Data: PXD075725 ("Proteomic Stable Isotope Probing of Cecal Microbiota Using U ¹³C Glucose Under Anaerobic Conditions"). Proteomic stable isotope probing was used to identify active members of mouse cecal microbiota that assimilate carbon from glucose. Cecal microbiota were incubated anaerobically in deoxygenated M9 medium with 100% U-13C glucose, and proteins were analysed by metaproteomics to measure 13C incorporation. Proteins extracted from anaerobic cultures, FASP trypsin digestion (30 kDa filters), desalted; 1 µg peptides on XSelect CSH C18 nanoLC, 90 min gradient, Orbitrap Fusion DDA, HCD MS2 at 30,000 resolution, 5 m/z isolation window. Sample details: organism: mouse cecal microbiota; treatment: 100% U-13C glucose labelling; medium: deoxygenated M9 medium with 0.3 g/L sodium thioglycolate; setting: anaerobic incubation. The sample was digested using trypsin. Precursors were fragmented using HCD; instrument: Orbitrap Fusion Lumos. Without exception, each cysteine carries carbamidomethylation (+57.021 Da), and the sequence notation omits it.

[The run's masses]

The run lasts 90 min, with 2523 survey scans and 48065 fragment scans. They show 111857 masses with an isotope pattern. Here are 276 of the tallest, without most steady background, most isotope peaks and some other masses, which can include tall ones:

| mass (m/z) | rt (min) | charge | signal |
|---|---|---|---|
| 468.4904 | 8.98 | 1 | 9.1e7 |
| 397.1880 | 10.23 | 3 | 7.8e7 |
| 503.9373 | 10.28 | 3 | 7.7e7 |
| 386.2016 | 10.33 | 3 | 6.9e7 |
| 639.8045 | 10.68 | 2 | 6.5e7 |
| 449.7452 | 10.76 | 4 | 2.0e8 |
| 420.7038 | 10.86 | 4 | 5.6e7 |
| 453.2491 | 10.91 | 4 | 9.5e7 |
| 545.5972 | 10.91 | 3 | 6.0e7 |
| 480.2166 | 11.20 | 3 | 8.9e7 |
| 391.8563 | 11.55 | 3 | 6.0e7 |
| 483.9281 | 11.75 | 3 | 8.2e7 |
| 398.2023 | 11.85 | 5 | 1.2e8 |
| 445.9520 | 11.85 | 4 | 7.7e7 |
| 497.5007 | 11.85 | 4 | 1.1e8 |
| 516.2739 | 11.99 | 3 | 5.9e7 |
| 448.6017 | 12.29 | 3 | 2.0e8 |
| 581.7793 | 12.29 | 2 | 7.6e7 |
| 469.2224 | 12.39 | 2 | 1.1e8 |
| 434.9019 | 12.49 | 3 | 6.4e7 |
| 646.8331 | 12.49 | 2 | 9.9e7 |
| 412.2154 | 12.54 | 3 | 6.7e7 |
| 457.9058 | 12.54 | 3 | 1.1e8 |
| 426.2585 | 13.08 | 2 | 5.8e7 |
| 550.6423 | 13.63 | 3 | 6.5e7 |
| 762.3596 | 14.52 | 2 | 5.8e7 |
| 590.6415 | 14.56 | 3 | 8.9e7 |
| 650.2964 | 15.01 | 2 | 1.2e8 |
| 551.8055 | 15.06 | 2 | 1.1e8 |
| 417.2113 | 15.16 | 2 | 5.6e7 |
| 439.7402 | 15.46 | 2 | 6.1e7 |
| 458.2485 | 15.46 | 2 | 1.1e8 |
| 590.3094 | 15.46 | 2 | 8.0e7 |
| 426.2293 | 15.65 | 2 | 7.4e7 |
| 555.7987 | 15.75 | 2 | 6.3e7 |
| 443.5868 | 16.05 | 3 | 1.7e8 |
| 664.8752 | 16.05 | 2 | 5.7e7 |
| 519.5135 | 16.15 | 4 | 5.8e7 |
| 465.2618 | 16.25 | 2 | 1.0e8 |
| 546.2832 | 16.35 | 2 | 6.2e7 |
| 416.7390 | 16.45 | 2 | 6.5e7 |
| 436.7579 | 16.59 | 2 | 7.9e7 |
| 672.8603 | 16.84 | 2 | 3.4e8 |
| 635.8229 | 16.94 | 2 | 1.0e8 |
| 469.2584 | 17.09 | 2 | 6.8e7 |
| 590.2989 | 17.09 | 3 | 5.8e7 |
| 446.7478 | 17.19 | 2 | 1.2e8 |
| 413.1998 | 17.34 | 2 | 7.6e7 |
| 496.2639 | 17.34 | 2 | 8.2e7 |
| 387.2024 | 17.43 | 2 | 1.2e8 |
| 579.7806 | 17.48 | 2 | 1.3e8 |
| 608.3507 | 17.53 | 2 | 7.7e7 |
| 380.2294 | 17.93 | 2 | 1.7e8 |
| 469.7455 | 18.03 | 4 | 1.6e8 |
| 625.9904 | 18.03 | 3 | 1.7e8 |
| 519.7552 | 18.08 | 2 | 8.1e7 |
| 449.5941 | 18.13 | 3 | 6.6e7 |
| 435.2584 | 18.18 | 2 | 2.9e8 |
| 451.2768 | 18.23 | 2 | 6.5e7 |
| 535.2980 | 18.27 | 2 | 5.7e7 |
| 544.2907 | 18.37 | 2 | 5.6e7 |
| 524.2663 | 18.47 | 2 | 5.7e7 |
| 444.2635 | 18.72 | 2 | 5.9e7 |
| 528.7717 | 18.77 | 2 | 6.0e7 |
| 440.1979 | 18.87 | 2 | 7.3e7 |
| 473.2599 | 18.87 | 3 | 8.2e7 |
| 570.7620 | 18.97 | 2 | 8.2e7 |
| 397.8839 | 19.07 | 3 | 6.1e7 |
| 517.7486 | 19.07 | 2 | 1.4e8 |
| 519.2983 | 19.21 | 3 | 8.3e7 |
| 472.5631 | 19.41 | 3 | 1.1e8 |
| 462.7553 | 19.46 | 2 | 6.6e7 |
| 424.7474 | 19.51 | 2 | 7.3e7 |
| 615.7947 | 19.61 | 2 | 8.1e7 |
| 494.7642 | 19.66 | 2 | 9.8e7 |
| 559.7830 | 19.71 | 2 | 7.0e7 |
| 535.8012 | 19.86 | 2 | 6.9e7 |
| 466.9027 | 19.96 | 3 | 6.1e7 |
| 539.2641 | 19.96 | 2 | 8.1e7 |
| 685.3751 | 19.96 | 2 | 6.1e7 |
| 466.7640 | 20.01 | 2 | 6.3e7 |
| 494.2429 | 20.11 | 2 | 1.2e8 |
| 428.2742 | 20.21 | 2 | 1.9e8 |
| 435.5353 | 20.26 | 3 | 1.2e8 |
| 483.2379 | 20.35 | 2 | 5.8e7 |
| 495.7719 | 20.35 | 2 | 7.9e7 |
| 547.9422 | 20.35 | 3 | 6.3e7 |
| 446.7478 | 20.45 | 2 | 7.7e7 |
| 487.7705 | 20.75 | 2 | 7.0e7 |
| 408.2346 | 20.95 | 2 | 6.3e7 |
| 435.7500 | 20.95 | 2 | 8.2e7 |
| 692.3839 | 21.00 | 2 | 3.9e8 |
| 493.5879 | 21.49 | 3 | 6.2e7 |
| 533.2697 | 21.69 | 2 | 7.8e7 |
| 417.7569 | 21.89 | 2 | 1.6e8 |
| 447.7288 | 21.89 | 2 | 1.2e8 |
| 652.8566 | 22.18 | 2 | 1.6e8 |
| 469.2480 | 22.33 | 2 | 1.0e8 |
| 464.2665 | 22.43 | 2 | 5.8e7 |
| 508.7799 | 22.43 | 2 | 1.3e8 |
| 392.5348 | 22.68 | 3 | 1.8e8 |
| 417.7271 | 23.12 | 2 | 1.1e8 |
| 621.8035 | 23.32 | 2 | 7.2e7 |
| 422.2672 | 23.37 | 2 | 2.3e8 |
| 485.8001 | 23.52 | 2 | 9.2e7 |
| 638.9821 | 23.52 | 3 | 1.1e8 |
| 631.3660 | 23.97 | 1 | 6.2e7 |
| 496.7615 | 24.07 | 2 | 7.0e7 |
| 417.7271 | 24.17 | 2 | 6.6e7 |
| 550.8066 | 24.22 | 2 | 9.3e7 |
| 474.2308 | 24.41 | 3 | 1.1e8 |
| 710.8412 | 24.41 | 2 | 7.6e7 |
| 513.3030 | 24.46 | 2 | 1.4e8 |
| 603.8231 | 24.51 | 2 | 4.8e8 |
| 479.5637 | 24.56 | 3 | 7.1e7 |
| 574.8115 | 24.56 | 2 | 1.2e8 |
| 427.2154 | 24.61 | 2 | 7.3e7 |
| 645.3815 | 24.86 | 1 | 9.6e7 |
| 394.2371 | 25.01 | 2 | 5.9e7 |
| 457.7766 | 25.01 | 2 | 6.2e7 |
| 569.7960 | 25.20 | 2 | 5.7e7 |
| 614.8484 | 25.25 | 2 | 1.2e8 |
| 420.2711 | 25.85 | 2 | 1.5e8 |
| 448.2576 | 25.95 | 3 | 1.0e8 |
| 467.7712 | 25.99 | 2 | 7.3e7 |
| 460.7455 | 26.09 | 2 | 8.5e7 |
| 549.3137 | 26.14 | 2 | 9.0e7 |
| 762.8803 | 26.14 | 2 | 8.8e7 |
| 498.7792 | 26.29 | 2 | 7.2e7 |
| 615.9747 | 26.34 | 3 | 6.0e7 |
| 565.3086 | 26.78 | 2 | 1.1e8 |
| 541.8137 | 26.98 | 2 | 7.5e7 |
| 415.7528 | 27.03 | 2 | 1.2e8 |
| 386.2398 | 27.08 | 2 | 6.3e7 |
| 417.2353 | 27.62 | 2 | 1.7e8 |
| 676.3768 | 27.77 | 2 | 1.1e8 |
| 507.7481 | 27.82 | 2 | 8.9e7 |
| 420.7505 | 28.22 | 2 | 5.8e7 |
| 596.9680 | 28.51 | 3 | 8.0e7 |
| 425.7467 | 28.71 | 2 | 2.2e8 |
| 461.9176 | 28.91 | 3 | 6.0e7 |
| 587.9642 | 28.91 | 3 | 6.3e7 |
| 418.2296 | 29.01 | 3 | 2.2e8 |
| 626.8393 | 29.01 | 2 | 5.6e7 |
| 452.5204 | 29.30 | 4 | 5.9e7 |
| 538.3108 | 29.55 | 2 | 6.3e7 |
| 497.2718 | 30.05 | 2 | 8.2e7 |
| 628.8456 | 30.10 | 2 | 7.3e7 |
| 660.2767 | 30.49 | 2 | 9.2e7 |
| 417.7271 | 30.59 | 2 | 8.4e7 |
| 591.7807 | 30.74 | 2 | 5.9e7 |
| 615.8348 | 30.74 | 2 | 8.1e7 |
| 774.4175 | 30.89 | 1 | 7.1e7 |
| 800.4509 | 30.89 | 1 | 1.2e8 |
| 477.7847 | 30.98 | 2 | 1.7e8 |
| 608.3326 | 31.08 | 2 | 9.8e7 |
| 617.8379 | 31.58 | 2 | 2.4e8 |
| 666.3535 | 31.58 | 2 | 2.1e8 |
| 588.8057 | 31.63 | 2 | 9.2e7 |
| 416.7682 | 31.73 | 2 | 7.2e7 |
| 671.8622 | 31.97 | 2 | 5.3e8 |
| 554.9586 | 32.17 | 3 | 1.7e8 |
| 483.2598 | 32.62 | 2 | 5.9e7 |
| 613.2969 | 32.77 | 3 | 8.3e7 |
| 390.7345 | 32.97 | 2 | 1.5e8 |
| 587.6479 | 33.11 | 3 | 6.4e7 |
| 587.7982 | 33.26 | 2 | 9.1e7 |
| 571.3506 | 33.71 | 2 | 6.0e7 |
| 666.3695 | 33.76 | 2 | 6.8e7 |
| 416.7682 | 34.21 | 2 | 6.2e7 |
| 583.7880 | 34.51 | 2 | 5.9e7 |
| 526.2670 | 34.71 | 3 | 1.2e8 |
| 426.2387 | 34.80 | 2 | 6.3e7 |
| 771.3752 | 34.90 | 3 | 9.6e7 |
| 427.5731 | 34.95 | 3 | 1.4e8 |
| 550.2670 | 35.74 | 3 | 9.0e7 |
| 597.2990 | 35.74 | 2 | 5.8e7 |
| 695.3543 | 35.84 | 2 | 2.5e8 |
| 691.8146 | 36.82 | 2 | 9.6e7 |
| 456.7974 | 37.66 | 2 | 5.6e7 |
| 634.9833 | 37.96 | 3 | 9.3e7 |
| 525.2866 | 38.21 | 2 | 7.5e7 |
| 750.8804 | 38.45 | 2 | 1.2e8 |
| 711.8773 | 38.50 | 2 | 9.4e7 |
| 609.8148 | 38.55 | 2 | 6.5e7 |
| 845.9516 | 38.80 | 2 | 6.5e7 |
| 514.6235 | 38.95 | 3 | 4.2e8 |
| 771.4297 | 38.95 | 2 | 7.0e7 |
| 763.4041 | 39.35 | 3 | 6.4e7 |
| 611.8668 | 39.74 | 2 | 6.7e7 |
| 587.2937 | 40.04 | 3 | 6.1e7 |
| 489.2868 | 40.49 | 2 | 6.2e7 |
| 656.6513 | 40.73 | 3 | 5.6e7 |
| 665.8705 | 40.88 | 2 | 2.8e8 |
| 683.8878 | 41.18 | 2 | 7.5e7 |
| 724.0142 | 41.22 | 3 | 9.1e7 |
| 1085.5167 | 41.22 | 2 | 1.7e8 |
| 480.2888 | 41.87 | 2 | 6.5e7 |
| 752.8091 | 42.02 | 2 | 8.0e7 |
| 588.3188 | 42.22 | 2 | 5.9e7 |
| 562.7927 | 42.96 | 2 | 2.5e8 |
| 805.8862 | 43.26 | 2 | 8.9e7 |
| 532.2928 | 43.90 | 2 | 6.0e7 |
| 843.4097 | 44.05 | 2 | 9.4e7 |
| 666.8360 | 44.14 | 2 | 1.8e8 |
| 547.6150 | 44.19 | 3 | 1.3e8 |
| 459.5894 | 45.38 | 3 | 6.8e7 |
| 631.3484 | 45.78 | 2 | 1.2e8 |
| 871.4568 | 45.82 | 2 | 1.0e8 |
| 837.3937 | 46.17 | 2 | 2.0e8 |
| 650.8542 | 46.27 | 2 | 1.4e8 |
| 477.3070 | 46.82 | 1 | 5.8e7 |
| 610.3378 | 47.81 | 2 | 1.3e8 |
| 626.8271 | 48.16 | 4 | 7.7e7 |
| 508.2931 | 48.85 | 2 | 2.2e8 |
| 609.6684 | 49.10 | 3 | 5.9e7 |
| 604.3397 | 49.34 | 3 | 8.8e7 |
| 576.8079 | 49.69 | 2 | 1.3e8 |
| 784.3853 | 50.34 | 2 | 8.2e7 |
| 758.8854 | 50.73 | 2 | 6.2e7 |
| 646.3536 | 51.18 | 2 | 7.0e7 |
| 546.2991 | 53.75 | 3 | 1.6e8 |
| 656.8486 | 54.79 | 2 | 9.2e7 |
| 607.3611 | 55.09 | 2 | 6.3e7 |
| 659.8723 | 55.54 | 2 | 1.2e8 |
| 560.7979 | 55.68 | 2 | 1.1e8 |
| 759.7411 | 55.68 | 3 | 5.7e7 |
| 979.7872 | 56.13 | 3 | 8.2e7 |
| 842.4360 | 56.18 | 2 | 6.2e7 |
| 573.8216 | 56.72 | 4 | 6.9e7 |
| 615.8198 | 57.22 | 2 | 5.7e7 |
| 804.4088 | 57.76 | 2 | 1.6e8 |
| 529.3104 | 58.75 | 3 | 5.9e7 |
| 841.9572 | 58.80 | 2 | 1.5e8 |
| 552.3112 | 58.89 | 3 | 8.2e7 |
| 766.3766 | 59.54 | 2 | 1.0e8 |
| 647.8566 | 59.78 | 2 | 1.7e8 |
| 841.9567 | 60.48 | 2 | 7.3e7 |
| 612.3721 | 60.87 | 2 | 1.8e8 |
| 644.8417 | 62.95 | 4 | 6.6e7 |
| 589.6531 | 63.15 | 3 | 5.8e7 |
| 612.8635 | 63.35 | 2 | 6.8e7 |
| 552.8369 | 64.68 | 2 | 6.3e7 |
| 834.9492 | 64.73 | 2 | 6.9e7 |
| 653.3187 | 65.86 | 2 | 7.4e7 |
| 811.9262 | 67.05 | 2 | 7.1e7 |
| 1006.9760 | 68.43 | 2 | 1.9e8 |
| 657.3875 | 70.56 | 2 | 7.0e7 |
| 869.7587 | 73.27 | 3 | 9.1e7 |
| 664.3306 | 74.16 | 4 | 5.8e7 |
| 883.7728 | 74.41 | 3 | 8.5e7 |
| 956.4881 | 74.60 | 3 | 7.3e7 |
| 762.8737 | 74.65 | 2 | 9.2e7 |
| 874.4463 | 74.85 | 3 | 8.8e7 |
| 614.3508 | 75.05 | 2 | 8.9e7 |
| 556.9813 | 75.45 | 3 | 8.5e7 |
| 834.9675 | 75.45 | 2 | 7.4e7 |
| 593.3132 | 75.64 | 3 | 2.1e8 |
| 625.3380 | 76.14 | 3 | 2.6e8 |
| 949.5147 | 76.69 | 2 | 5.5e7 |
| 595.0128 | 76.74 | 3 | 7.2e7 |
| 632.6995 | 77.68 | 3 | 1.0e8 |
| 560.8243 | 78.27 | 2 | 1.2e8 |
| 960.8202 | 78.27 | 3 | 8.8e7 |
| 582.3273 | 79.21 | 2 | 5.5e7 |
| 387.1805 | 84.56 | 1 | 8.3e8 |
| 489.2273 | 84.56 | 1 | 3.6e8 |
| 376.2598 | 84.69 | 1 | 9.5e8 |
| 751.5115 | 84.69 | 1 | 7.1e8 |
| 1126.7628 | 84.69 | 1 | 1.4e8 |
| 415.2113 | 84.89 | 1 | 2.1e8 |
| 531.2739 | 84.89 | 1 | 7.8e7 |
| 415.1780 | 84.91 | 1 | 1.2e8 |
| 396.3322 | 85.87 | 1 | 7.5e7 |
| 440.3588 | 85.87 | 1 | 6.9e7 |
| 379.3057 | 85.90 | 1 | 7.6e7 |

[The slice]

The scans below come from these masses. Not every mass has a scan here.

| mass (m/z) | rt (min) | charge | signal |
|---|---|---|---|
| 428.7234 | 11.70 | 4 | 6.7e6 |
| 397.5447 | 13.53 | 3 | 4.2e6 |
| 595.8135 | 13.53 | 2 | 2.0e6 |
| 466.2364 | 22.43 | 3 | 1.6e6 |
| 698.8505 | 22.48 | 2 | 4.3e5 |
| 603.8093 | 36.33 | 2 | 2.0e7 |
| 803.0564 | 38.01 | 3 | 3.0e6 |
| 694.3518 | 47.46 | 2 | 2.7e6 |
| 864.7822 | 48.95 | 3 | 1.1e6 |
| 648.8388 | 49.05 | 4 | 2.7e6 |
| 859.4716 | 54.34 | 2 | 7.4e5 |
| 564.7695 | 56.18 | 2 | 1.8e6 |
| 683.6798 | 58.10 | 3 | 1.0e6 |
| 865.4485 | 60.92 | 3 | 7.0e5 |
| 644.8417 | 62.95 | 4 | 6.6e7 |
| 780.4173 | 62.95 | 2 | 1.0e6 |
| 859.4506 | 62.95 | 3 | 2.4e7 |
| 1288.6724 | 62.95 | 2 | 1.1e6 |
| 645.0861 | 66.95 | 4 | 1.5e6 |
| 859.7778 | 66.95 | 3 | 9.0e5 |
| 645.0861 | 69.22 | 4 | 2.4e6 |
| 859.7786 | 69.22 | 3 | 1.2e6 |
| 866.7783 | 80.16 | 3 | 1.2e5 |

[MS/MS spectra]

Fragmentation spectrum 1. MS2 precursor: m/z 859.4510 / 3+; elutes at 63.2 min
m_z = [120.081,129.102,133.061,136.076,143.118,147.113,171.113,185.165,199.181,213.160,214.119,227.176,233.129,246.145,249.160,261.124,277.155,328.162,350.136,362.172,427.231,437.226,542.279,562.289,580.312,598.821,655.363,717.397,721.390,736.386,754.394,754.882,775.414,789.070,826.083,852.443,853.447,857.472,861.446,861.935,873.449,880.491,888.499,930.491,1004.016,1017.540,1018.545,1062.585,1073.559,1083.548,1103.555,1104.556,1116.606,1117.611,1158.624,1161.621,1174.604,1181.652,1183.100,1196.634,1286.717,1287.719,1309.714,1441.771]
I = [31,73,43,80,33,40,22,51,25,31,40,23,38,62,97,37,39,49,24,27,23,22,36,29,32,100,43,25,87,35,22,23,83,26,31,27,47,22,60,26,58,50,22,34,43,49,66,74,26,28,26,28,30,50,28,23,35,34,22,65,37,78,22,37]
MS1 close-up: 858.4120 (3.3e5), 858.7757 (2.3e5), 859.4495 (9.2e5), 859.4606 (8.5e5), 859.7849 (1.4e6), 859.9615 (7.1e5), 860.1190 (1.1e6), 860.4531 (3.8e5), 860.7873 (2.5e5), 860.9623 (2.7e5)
Top hit: VLNDKFGVVEGLMTTVHSTTATQK
Match confidence: 0.90
Peak labels:
120.081 Imm-F
129.102 y1-H2O
147.113 y1
185.165 a2
213.160 b2
277.155 b5-NH3++
437.226 y8++
717.397 b6
736.386 y7
853.447 precursor-H2O+++
873.449 y8
930.491 y18++
1004.016 y19++
1073.559 y10
1158.624 b11
1174.604 y11

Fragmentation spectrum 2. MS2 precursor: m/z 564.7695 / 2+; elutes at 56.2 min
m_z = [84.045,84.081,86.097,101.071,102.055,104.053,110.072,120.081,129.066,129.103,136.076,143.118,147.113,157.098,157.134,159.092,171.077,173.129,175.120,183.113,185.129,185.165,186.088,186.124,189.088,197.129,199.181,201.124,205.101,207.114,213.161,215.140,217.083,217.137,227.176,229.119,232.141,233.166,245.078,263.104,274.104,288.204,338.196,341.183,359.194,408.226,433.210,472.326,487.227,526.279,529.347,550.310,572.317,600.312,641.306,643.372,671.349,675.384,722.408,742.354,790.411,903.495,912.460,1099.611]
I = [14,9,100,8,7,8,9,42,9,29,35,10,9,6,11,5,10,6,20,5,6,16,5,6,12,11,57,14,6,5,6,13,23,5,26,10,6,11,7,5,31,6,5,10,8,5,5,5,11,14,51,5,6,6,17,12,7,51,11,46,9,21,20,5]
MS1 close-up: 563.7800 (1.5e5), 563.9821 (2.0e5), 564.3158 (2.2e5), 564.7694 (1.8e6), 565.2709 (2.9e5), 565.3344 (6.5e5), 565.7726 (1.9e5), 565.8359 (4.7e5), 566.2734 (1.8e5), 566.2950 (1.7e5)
Top hit: TDGLTDFFGR
Match confidence: 0.99
Peak labels:
86.097 Imm-L/I
120.081 Imm-F
175.120 y1
189.088 a2
217.083 b2
232.141 y2
274.104 b3
526.279 y4
641.306 y5
742.354 y6
912.460 y8

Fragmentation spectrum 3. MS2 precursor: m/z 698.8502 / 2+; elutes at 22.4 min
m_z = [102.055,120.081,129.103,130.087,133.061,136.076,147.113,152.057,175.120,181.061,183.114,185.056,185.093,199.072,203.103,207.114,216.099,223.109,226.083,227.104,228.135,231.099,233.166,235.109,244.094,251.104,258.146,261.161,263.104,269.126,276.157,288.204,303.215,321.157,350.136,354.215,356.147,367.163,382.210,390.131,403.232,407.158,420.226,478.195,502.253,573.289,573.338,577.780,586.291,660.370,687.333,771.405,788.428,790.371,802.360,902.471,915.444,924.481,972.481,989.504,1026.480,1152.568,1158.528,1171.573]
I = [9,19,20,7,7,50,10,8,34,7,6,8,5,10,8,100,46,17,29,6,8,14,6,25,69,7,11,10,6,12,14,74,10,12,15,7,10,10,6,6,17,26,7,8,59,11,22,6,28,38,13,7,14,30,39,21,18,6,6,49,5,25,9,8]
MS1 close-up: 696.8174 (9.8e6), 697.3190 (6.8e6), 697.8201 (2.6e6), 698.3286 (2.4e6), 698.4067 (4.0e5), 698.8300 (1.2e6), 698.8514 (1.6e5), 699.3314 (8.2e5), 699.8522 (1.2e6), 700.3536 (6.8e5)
Top hit: TELETLEYDKR
Match confidence: 0.90
Peak labels:
102.055 Imm-E
136.076 Imm-Y
175.120 y1
203.103 a2
231.099 b2
303.215 y2
924.481 y7

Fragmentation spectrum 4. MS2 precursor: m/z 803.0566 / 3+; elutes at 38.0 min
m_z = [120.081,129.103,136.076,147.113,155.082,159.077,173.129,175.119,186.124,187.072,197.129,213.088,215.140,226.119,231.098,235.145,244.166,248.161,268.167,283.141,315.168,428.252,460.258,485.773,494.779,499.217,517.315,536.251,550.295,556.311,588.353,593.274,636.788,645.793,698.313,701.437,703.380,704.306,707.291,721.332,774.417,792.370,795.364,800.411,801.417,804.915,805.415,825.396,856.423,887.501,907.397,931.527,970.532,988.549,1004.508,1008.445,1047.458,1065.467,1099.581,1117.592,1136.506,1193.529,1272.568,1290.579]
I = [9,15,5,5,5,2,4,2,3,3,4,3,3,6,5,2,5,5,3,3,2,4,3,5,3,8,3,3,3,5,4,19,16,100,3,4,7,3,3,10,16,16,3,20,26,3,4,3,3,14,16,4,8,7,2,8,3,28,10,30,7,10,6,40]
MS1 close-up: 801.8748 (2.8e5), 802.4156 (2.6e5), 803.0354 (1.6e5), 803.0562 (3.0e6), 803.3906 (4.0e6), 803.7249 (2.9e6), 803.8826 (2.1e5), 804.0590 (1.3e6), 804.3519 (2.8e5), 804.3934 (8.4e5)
Top hit: GEKLGAFALTEPGAGTDAQGCQTK
Match confidence: 0.99
Peak labels:
120.081 Imm-F
129.103 y1-H2O
147.113 y1
155.082 int. PG
159.077 a2
187.072 b2
197.129 int. LT-H2O
213.088 int. TE-H2O
215.140 int. LT
226.119 int. PGA
231.098 int. TE
248.161 y2
283.141 int. PGAG
315.168 b3
428.252 b4
485.773 b10-H2O++
494.779 b10++
499.217 int. PGAGTD
536.251 y4
550.295 b11-H2O++
556.311 b6
593.274 y5
636.788 y13-H2O++
645.793 y13++
703.380 b7
704.306 y6-NH3
721.332 y6
774.417 b8
792.370 y7
887.501 b9
907.397 y8
970.532 b10-H2O
988.549 b10
1008.445 y9
1047.458 y10-H2O
1065.467 y10
1099.581 b11-H2O
1117.592 b11
1136.506 y11
1193.529 y12
1272.568 y13-H2O
1290.579 y13

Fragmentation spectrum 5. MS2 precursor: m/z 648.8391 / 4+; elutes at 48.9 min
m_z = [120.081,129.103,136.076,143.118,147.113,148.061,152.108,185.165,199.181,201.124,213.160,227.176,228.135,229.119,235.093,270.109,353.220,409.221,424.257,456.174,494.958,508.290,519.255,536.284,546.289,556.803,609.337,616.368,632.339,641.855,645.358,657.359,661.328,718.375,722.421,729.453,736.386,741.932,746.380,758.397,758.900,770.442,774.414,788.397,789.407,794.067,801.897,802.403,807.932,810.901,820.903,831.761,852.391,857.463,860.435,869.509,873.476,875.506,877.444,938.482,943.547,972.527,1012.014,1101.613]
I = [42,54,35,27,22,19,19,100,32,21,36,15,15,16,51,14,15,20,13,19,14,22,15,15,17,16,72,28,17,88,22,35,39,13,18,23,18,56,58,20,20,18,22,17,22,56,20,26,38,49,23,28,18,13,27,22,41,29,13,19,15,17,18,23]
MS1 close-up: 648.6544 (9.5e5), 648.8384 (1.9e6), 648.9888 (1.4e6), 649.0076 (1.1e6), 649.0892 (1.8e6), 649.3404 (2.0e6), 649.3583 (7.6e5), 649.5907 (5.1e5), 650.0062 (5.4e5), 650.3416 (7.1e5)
Relative to scan 1, this peptide measures about 16.00 Da heavier. Shared peaks include that scan's b2, y1 and y7. Shifted by that mass, divided by the ion's charge: that scan's y18++ to 938.482, y19++ to 1012.014.
Top hit: VLNDKFGVVEGLM[+15.9949]TTVHSTTATQK
Match confidence: 0.99
Peak labels:
120.081 Imm-F
129.103 y1-H2O
147.113 y1
185.165 a2
213.160 b2
661.328 y12++
718.375 y7-H2O
736.386 y7
746.380 y14++
774.414 b7
794.067 y22+++
801.897 y15-H2O++
802.403 b15-NH3++
810.901 y15++
831.761 y23+++
860.435 y16++
938.482 y18++
1012.014 y19++
Probable second peptide in the scan: KQFDEFGPGDTITVAYR, 3+, precursor 648.66. Ions: y3 409.221, y4 508.290, b4 519.255, y5 609.337, y6 722.421, b7 852.391

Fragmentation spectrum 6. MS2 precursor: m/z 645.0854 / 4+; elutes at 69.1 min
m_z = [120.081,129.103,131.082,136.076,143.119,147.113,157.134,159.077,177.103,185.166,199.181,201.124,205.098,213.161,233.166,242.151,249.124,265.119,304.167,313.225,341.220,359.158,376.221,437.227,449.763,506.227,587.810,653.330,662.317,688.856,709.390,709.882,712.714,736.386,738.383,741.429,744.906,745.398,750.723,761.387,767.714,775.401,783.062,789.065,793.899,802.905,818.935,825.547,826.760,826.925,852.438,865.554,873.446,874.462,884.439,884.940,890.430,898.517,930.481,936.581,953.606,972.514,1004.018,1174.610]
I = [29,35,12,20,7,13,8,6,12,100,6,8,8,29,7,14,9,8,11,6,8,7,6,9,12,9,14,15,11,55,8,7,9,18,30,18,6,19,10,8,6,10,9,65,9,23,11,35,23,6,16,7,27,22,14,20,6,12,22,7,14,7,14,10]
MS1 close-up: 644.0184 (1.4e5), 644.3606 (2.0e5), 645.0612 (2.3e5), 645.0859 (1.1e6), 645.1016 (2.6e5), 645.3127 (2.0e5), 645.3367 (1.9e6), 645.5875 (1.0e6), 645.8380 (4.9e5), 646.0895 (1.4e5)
Compared with scan 1, the neutral mass is about 0.98 Da heavier. Shared peaks include that scan's b2, y1, y7, y8, y8++, y11, y18++ and y19++.
Top hit: VLN[+0.9840]DKFGVVEGLMTTVHSTTATQK
Match confidence: 0.95
Peak labels:
120.081 Imm-F
129.103 y1-H2O
147.113 y1
177.103 int. FG-CO
185.166 a2
201.124 int. TV
205.098 int. FG
213.161 b2
304.167 int. FGV
359.158 int. N[+0.9840]DK
376.221 y3
437.227 y8++
506.227 int. N[+0.9840]DKF
587.810 y11++
653.330 y12++
736.386 y7
738.383 y14++
750.723 y21+++
775.401 b7
789.065 y22+++
793.899 y15-H2O++
802.905 y15++
826.760 y23+++
852.438 y16++
873.446 y8
930.481 y18++
972.514 y9
1004.018 y19++
1174.610 y11

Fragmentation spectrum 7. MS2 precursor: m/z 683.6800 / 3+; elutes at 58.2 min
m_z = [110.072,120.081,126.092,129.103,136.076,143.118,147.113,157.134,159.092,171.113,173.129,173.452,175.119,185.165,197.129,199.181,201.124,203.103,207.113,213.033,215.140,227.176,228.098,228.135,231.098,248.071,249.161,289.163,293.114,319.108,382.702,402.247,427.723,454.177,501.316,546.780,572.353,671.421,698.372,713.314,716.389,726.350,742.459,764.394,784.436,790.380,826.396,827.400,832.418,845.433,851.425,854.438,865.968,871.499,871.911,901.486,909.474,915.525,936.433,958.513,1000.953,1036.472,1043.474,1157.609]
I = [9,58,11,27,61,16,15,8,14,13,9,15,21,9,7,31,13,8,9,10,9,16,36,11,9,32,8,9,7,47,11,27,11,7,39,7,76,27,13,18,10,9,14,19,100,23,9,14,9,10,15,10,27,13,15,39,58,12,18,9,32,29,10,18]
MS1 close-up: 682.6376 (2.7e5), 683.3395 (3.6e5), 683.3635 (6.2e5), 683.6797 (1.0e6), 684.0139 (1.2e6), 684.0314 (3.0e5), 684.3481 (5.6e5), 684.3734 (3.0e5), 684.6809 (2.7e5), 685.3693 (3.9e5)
Top hit: SCAYPSLIAQLECGPVKR
Match confidence: 0.90
Peak labels:
136.076 Imm-Y
175.119 y1
248.071 b2
319.108 b3
716.389 y6
784.436 y14++
845.433 y7
865.968 y15++
901.486 y16++
958.513 y8
1157.609 y10

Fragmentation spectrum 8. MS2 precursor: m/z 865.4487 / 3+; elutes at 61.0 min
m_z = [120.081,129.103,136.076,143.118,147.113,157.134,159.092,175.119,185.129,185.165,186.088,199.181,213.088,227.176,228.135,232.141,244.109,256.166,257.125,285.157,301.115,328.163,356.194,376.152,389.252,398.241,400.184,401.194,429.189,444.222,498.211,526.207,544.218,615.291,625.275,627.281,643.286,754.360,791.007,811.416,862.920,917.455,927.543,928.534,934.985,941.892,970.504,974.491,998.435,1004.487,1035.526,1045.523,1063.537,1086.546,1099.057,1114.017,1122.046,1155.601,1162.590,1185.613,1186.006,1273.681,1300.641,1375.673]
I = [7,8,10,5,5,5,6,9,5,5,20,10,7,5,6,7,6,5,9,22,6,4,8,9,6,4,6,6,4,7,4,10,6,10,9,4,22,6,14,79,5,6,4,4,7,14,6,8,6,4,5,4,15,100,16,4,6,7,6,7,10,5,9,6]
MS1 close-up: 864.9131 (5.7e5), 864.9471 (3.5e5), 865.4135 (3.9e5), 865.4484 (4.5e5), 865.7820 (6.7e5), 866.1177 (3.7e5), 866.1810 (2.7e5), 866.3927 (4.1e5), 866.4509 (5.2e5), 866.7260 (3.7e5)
Top hit: ANVIAGEAGGITQHIGAYNVTLPDGR
Match confidence: 0.90
Peak labels:
136.076 Imm-Y
175.119 y1
186.088 b2
228.135 int. GGI
232.141 y2
285.157 b3
398.241 b4
444.222 y4
934.985 y18++
970.504 y19++
1063.537 y21++
1099.057 y22++
1155.601 y23++
1162.590 y11

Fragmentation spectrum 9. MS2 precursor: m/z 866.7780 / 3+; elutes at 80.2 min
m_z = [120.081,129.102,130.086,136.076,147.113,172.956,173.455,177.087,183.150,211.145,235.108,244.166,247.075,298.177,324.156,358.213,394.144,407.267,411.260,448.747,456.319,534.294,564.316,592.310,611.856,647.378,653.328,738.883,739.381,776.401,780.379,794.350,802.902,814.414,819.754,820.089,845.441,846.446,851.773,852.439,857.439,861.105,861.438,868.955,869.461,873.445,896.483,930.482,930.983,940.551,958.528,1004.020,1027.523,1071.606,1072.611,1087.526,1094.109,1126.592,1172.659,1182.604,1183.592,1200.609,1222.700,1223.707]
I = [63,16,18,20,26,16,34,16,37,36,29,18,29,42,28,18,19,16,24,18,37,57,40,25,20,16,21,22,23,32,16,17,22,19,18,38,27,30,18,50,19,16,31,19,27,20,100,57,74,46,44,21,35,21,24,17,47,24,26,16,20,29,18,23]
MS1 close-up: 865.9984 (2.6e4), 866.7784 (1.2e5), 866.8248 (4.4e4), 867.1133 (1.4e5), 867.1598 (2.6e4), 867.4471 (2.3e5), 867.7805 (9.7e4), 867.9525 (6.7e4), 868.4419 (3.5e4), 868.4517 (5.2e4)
Top hit: VLNDKFGVVEGLMTTVHSTTATQK with a sodium ion in place of a proton (+21.982 Da) (unlocalised)
Match confidence: 0.40
Peak labels:
120.081 Imm-F
129.102 y1-H2O
130.086 y1-NH3
147.113 y1
358.213 y3-H2O
564.316 a5
592.310 b5
653.328 y12++
739.381 b6
802.902 y15++
852.439 y16++
861.105 precursor-NH3+++
861.438 precursor-NH3+++ 13C
873.445 y8
930.482 y18++
930.983 y18++ 13C
1004.020 y19++

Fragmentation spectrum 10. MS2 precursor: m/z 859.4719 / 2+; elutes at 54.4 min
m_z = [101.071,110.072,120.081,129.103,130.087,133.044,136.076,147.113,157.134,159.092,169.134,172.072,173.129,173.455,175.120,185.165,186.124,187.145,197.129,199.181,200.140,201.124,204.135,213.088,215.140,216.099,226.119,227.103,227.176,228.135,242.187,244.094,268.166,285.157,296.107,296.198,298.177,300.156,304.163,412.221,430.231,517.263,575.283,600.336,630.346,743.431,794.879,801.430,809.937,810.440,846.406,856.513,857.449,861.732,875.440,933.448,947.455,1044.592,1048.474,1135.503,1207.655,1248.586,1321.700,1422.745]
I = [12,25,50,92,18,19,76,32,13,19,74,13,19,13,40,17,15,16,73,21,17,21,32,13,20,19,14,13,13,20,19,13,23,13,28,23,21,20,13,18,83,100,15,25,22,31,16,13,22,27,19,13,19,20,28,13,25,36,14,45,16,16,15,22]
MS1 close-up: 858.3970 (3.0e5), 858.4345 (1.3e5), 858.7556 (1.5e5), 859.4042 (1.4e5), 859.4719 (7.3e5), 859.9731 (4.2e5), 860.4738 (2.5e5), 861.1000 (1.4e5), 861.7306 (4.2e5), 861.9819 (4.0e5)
Top hit: VPVTNYSTILISPEGK
Match confidence: 0.99
Peak labels:
129.103 y1-H2O
130.087 y1-NH3
136.076 Imm-Y
147.113 y1
169.134 a2
173.129 int. VT-CO
186.124 y2-H2O
187.145 int. TI-CO
197.129 b2
199.181 int. IL-CO
201.124 int. VT
204.135 y2
215.140 int. TI
216.099 int. TN
227.103 int. PE
227.176 int. IL
296.198 b3
298.177 int. PVT
412.221 y4-H2O
430.231 y4
517.263 y5
575.283 int. PVTNY
630.346 y6
743.431 y7
801.430 y15-NH3++
809.937 y15++
810.440 y15++ 13C
856.513 y8
1044.592 y10
1207.655 y11
1321.700 y12
1422.745 y13

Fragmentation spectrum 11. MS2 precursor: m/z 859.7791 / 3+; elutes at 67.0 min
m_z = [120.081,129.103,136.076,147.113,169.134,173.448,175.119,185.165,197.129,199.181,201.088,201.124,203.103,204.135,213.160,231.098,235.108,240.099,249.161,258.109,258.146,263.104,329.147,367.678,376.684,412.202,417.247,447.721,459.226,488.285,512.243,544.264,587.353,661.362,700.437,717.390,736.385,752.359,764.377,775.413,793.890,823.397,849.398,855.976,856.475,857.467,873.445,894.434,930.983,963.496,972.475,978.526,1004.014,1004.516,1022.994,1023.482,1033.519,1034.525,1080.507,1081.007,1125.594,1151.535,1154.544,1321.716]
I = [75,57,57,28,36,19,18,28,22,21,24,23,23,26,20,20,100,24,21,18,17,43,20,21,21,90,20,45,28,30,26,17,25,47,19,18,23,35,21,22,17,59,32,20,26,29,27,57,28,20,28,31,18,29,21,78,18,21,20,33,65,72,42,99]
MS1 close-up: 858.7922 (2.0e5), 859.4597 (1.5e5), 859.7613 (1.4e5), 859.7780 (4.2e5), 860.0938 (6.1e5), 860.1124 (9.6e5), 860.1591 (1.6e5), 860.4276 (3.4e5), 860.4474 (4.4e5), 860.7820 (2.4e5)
Top hit: VLN[+0.9840]DKFGVVEGLMTTVHSTTATQK
Match confidence: 0.40
Peak labels:
120.081 Imm-F
129.103 y1-H2O
147.113 y1
185.165 a2
213.160 b2
258.146 y2-NH3
736.385 y7
873.445 y8
1004.014 y19++
1004.516 y19++ 13C

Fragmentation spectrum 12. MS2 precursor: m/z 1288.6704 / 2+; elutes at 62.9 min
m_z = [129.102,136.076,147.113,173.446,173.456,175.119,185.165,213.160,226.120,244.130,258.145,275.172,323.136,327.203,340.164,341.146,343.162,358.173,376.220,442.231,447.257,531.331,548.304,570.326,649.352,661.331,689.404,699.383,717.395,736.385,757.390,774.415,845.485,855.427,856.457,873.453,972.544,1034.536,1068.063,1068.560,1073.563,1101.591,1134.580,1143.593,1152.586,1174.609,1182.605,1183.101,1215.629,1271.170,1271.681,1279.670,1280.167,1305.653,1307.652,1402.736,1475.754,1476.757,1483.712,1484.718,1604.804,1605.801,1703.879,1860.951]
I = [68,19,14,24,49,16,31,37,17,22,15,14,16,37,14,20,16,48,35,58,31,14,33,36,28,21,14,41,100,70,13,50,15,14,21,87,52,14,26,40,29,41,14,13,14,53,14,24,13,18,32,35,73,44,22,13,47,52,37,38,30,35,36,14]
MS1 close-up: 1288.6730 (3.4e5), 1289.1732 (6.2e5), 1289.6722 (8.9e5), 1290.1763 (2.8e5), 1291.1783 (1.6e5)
The same neutral mass as scan 1, at another charge and at about the same time. Shared peaks include scan 1's b2, b6, y1, y7, y8, y10 and y11.
Top hit: VLNDKFGVVEGLMTTVHSTTATQK
Match confidence: 0.99
Peak labels:
129.102 y1-H2O
147.113 y1
185.165 a2
213.160 b2
244.130 int. DK
258.145 y2-NH3
275.172 y2
327.203 b3
343.162 int. LND
358.173 int. NDK
376.220 y3
442.231 b4
447.257 y4
548.304 y5
570.326 b5
649.352 y6
689.404 a6
699.383 b6-H2O
717.395 b6
736.385 y7
757.390 b7-NH3
774.415 b7
855.427 y8-H2O
856.457 b8-NH3
873.453 y8
972.544 b9
1068.063 y20++
1068.560 y20++ 13C
1073.563 y10
1101.591 b10
1174.609 y11
1182.605 y22++
1183.101 y22++ 13C
1215.629 b23++
1279.670 precursor-H2O++
1280.167 precursor-NH3++
1305.653 y12
1402.736 b13
1475.754 y14
1476.757 y14 13C

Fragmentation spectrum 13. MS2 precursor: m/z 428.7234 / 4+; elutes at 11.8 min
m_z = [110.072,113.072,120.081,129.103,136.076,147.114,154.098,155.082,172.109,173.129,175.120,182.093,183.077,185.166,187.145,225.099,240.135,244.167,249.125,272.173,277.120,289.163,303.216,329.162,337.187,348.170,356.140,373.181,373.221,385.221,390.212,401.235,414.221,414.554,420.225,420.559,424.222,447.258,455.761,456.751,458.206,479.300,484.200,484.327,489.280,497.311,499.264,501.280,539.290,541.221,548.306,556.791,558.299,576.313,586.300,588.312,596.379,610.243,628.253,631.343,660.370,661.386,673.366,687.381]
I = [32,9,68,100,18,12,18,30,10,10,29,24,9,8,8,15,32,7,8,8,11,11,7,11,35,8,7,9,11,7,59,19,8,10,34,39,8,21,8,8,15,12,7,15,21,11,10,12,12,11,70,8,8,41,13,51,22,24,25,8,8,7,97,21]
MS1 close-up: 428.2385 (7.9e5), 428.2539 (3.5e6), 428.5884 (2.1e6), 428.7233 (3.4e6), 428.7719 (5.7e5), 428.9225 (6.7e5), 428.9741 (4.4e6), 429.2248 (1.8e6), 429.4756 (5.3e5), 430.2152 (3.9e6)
Top hit: RIDGGTSDHIDEIKR
Match confidence: 0.90
Peak labels:
110.072 Imm-H
175.120 y1
303.216 y2
385.221 b3
424.222 y11+++
455.761 y7++
499.264 b5
556.791 y9++
660.370 y5

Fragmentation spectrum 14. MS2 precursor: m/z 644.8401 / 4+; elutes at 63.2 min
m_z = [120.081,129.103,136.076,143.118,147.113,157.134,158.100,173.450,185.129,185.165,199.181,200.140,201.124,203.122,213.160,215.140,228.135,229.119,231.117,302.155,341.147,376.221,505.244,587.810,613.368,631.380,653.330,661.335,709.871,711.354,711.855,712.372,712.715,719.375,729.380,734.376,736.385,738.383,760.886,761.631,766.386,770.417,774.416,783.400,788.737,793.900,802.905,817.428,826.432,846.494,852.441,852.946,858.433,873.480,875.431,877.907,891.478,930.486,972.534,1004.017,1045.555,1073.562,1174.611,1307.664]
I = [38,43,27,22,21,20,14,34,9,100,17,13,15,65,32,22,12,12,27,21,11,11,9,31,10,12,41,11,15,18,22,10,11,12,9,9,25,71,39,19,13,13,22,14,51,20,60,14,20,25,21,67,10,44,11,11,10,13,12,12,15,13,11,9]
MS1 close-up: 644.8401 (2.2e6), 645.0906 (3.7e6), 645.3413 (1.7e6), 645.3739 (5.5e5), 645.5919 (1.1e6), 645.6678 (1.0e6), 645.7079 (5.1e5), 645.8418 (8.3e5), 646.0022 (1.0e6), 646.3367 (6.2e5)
The same neutral mass as scan 1, in a different charge state and at about the same time. The peaks in common include scan 1's b2, y1, y7, y10, y11, y18++ and y19++.
Top hit: VLNDKFGVVEGLMTTVHSTTATQK
Match confidence: 0.99
Peak labels:
120.081 Imm-F
129.103 y1-H2O
147.113 y1
185.165 a2
200.140 int. LN-CO
201.124 int. TV
213.160 b2
228.135 int. LN
229.119 int. VE
302.155 int. GLM
376.221 y3
505.244 int. NDKF
587.810 y11++
653.330 y12++
709.871 y13++
712.372 y20+++
729.380 y14-H2O++
734.376 b21+++
736.385 y7
738.383 y14++
774.416 b7
788.737 y22+++
793.900 y15-H2O++
826.432 y23+++
873.480 b8
930.486 y18++
1004.017 y19++
1073.562 y10
1174.611 y11

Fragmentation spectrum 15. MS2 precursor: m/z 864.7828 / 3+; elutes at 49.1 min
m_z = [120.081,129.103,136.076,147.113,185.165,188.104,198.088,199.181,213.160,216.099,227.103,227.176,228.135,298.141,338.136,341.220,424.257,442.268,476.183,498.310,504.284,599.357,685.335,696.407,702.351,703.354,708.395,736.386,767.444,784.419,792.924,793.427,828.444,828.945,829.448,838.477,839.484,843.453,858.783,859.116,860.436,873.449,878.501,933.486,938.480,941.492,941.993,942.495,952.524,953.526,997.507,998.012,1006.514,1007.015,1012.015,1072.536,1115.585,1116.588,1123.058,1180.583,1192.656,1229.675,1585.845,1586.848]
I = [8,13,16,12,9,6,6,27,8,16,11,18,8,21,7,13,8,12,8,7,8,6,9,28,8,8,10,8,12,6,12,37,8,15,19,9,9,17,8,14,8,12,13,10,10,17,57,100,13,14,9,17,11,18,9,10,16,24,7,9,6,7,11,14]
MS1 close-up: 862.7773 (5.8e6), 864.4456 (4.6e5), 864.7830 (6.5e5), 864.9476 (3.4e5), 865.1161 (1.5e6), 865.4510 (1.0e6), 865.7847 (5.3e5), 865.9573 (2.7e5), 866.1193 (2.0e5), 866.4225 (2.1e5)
The same neutral mass as scan 5, in a different charge state and at about the same time. The peaks in common include scan 5's b2, y1, y7, y16++, y18++ and y19++.
Top hit: VLNDKFGVVEGLM[+15.9949]TTVHSTTATQK
Match confidence: 0.90
Peak labels:
120.081 Imm-F
129.103 y1-H2O
147.113 y1
185.165 a2
213.160 b2
736.386 y7
843.453 precursor-CH4SO+++
858.783 precursor-H2O+++
859.116 precursor-NH3+++
860.436 y16++
873.449 y8
938.480 y18++
1012.015 y19++

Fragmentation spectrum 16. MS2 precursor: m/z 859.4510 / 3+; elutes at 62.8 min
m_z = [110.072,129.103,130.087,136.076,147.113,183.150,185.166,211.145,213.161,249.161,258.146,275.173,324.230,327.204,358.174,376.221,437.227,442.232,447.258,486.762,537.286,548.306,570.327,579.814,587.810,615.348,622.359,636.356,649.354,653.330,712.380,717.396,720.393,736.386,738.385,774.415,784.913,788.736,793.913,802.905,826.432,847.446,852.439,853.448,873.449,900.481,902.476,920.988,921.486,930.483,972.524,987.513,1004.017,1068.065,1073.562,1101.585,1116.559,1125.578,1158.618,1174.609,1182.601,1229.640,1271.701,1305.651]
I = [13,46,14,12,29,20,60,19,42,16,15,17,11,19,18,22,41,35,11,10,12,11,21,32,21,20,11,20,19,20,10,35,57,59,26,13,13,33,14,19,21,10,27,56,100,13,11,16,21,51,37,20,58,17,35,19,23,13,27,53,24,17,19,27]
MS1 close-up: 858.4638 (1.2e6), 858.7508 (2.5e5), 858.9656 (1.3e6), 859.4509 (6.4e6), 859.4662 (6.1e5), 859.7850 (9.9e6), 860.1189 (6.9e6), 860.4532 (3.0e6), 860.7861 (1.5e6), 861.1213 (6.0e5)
The same precursor as scan 1 and at about the same time. Shared peaks include that scan's y1, y7, y8, y8++, y10, y11, y18++ and y19++.
Top hit: VLNDKFGVVEGLMTTVHSTTATQK
Match confidence: 0.99
Peak labels:
110.072 Imm-H
129.103 y1-H2O
130.087 y1-NH3
147.113 y1
185.166 a2
213.161 b2
258.146 y2-NH3
275.173 y2
327.204 b3
358.174 int. NDK
376.221 y3
437.227 y8++
442.232 b4
447.258 y4
486.762 y9++
537.286 y10++
548.306 y5
570.327 b5
579.814 b11++
587.810 y11++
636.356 b12++
649.354 y6
653.330 y12++
717.396 b6
736.386 y7
738.385 y14++
774.415 b7
788.736 y22+++
793.913 b15-H2O++
802.905 y15++
826.432 y23+++
853.448 precursor-H2O+++
873.449 y8
920.988 b17++
921.486 y18-H2O++
930.483 y18++
972.524 y9
1004.017 y19++
1068.065 y20++
1073.562 y10
1125.578 y21++
1158.618 b11
1174.609 y11
1182.601 y22++
1271.701 b12
1305.651 y12
Probable second peptide in the scan: YLPIIESGLDPNAVSK, 2+, precursor 858.46. Ions: y6 615.348, y9 900.481, y10 987.513, b10 1101.585, y11 1116.559, y12 1229.640

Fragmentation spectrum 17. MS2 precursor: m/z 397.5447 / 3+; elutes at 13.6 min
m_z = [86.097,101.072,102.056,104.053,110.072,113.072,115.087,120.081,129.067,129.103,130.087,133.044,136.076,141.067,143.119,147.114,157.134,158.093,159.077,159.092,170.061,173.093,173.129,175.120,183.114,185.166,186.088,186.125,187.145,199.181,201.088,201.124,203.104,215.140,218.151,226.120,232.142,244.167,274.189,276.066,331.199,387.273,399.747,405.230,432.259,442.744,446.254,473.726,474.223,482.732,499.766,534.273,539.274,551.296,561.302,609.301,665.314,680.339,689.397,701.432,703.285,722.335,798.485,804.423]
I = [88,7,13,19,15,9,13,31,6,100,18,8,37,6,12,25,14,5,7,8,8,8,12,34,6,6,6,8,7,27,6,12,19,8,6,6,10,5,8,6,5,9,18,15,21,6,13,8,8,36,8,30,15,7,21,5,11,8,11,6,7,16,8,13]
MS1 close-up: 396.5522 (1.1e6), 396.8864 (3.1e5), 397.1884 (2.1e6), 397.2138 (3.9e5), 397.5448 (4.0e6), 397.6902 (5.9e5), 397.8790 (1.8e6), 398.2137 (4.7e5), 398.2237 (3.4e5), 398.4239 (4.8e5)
Top hit: LLCDKESIGR
Match confidence: 0.99
Peak labels:
86.097 Imm-L/I
102.056 Imm-E
133.044 Imm-C(cam)
158.093 y1-NH3
175.120 y1
199.181 a2
232.142 y2
432.259 y4
473.726 y8-H2O++
474.223 y8-NH3++
482.732 y8++
539.274 y9++
561.302 y5
689.397 y6
804.423 y7

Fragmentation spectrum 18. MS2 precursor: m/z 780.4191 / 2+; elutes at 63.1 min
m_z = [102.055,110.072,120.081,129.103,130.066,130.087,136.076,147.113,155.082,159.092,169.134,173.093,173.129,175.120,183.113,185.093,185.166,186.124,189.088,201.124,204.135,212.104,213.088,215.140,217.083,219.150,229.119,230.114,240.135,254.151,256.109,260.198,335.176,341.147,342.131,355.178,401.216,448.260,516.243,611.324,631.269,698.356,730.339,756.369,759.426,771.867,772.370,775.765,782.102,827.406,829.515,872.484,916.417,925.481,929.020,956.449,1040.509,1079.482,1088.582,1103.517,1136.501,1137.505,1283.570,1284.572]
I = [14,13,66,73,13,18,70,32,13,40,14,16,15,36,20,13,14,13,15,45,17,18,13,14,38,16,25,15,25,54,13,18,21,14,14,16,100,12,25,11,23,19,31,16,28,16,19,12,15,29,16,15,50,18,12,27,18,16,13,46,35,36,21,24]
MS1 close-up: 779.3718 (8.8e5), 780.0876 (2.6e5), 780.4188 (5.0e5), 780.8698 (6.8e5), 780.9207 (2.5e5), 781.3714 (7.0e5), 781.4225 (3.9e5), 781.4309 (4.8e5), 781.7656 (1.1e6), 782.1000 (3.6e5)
Top hit: WSVVESLPVSESIK
Match confidence: 0.65
Peak labels:
102.055 Imm-E
129.103 y1-H2O
130.087 y1-NH3
147.113 y1
159.092 Imm-W
256.109 b2-H2O
260.198 y2
355.178 b3-H2O
759.426 y7
1088.582 y10

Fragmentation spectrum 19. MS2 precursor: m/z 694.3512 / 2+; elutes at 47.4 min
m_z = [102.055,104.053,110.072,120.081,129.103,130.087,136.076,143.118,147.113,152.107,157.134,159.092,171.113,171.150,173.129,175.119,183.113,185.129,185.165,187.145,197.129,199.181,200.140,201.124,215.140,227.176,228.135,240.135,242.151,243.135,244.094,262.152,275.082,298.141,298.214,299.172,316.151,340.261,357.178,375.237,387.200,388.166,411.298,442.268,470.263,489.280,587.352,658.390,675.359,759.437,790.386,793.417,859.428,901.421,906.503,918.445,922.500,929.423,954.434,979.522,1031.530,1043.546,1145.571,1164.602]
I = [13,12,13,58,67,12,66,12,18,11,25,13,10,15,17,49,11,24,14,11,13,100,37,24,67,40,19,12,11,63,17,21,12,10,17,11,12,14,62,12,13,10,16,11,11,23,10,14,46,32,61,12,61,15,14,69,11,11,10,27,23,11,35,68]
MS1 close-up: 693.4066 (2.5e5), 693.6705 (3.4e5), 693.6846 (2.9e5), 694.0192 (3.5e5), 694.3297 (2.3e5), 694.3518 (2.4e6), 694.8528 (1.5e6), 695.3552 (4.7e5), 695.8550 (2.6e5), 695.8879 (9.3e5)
Top hit: LENLQDWNLSR
Match confidence: 0.99
Peak labels:
102.055 Imm-E
159.092 Imm-W
175.119 y1
215.140 a2
243.135 b2
262.152 y2
357.178 b3
375.237 y3
442.268 a4
470.263 b4
489.280 y4
675.359 y5
790.386 y6
901.421 y7-NH3
918.445 y7
1031.530 y8
1145.571 y9

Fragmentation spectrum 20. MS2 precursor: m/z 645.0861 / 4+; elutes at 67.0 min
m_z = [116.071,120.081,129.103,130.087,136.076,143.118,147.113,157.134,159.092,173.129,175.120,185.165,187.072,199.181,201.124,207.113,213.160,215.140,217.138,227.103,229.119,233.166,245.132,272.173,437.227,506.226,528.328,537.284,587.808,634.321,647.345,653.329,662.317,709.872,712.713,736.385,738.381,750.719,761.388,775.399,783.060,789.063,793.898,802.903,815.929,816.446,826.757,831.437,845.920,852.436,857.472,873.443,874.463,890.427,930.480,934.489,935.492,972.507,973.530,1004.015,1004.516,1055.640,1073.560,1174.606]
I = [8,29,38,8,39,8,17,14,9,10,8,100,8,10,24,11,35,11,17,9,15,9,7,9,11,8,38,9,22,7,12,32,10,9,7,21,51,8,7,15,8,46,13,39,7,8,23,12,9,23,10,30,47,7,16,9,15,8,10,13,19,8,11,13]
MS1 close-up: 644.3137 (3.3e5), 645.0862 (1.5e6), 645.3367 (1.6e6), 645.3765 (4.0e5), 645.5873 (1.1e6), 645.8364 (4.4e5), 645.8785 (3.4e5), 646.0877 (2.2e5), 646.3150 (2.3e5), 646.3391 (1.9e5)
The same precursor as scan 6, but 2 min earlier. Recurring here: that scan's y14++, y15++, y16++, y18++, y19++, y21+++, y22+++ and y23+++.
Top hit: VLN[+0.9840]DKFGVVEGLMTTVHSTTATQK
Match confidence: 0.95
Peak labels:
120.081 Imm-F
129.103 y1-H2O
130.087 y1-NH3
147.113 y1
173.129 int. TV-CO
185.165 a2
187.072 int. EG
201.124 int. TV
213.160 b2
217.138 int. LM-CO
229.119 int. LN[+0.9840]
245.132 int. LM
437.227 y8++
506.226 int. N[+0.9840]DKF
537.284 y10++
587.808 y11++
653.329 y12++
709.872 y13++
736.385 y7
738.381 y14++
750.719 y21+++
775.399 b7
789.063 y22+++
793.898 y15-H2O++
802.903 y15++
826.757 y23+++
852.436 y16++
873.443 y8
874.463 b8
930.480 y18++
972.507 y9
973.530 b9
1004.015 y19++
1004.516 y19++ 13C
1073.560 y10
1174.606 y11

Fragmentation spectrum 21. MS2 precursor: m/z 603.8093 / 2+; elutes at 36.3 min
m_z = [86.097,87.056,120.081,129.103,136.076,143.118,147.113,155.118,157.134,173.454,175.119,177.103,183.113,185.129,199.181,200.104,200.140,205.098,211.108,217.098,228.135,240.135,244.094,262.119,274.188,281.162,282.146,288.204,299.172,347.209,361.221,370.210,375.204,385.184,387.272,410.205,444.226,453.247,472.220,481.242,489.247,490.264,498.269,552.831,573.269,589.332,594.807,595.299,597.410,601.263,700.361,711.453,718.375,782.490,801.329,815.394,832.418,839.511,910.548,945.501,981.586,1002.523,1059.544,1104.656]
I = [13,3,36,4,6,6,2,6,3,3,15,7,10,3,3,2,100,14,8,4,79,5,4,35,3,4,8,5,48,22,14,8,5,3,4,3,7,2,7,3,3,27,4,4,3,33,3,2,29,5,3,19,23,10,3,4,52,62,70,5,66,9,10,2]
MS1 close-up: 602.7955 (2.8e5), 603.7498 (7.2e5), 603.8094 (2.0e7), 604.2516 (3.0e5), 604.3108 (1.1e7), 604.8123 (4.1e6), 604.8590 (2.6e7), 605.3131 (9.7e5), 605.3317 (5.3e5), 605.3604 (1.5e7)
Top hit: FGGLNEVESVR
Match confidence: 0.99
Peak labels:
86.097 Imm-L/I
87.056 Imm-N
120.081 Imm-F
175.119 y1
177.103 a2
205.098 b2
228.135 int. GGL
262.119 b3
274.188 y2
347.209 a4
361.221 y3
375.204 b4
472.220 b5-NH3
489.247 b5
490.264 y4
589.332 y5
594.807 precursor-H2O++
595.299 precursor-NH3++
601.263 b6-NH3
700.361 y6-H2O
718.375 y6
815.394 y7-NH3
832.418 y7
945.501 y8
1002.523 y9
1059.544 y10

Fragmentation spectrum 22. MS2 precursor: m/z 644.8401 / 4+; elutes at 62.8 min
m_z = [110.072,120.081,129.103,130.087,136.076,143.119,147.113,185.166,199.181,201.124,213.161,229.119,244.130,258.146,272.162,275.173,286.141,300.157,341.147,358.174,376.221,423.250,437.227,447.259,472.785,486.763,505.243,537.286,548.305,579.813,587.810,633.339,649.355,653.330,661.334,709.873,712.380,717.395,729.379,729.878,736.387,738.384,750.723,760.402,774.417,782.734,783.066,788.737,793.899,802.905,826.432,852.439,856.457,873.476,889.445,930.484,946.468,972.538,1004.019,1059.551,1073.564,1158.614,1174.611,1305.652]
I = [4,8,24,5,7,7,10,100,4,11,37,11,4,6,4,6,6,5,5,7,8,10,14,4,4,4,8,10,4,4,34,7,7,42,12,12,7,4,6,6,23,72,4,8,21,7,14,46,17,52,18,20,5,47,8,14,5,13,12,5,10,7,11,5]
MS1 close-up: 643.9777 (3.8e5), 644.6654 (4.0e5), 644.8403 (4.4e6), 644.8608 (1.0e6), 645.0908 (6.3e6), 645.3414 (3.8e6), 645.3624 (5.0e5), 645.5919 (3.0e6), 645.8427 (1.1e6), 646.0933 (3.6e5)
Same precursor as scan 14 and at about the same time. Shared peaks include that scan's y12++, y13++, y14++, y18++, y19++, y20+++, y22+++ and y23+++.
Top hit: VLNDKFGVVEGLMTTVHSTTATQK
Match confidence: 0.99
Peak labels:
110.072 Imm-H
120.081 Imm-F
129.103 y1-H2O
130.087 y1-NH3
147.113 y1
185.166 a2
201.124 int. TV
213.161 b2
229.119 int. VE
244.130 int. DK
258.146 y2-NH3
275.173 y2
286.141 int. VEG
300.157 int. EGL
358.174 int. NDK
376.221 y3
437.227 y8++
447.259 y4
486.763 y9++
505.243 int. NDKF
537.286 y10++
548.305 y5
579.813 b11++
587.810 y11++
649.355 y6
653.330 y12++
709.873 y13++
712.380 y20+++
717.395 b6
729.379 y14-H2O++
729.878 y14-H2O++ 13C
736.387 y7
738.384 y14++
750.723 y21+++
774.417 b7
788.737 y22+++
793.899 y15-H2O++
802.905 y15++
826.432 y23+++
856.457 b8-NH3
930.484 y18++
1004.019 y19++
1059.551 y20-NH3++
1073.564 y10
1158.614 b11
1174.611 y11
1305.652 y12

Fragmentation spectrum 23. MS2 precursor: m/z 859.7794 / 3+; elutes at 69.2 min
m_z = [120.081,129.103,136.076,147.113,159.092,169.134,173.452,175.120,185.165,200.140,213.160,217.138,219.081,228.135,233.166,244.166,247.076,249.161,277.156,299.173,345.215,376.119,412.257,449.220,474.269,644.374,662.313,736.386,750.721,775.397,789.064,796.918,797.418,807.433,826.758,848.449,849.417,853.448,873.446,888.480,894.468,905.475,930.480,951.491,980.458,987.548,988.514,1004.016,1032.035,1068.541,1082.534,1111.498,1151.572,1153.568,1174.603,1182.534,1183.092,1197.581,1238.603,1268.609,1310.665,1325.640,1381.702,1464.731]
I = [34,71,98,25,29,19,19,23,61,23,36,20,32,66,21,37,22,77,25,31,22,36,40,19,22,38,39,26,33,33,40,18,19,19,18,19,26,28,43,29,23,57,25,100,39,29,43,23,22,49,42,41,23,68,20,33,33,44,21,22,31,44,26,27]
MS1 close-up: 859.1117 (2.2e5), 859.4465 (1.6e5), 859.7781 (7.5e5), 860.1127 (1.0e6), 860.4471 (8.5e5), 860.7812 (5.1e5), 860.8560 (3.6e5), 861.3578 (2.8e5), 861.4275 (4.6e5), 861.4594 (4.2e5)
The same neutral mass as scan 20, at another charge, but 2 min later. Shared peaks include scan 20's y7, y8, y11, y18++, y19++, y21+++, y22+++ and y23+++.
Top hit: VLN[+0.9840]DKFGVVEGLMTTVHSTTATQK
Match confidence: 0.80
Peak labels:
120.081 Imm-F
129.103 y1-H2O
147.113 y1
185.165 a2
213.160 b2
277.156 b5-H2O++
736.386 y7
750.721 y21+++
775.397 b7
789.064 y22+++
826.758 y23+++
873.446 y8
930.480 y18++
1004.016 y19++
1174.603 y11
1183.092 y22++

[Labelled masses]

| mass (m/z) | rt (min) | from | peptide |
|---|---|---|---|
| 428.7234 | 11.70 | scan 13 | RIDGGTSDHIDEIKR |
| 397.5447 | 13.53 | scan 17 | LLCDKESIGR |
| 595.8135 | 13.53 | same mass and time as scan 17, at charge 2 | LLCDKESIGR |
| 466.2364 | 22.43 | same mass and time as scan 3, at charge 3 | TELETLEYDKR |
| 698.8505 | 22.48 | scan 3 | TELETLEYDKR |
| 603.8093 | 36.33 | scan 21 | FGGLNEVESVR |
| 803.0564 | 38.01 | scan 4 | GEKLGAFALTEPGAGTDAQGCQTK |
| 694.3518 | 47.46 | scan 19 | LENLQDWNLSR |
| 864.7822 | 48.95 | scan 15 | VLNDKFGVVEGLM[+15.9949]TTVHSTTATQK |
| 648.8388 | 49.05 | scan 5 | VLNDKFGVVEGLM[+15.9949]TTVHSTTATQK |
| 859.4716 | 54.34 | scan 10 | VPVTNYSTILISPEGK |
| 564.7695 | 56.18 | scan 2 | TDGLTDFFGR |
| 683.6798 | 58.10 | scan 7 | SCAYPSLIAQLECGPVKR |
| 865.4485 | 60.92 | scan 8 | ANVIAGEAGGITQHIGAYNVTLPDGR |
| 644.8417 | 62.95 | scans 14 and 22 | VLNDKFGVVEGLMTTVHSTTATQK |
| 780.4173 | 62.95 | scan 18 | WSVVESLPVSESIK (uncertain) |
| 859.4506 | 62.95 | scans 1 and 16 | VLNDKFGVVEGLMTTVHSTTATQK |
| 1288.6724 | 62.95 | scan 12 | VLNDKFGVVEGLMTTVHSTTATQK |
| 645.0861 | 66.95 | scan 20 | VLN[+0.9840]DKFGVVEGLMTTVHSTTATQK |
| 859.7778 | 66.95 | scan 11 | VLN[+0.9840]DKFGVVEGLMTTVHSTTATQK (only a guess) |
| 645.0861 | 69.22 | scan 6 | VLN[+0.9840]DKFGVVEGLMTTVHSTTATQK |
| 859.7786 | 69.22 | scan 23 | VLN[+0.9840]DKFGVVEGLMTTVHSTTATQK (uncertain) |
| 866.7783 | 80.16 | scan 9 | VLNDKFGVVEGLMTTVHSTTATQK with a sodium ion in place of a proton (+21.982 Da) (unlocalised) (only a guess) |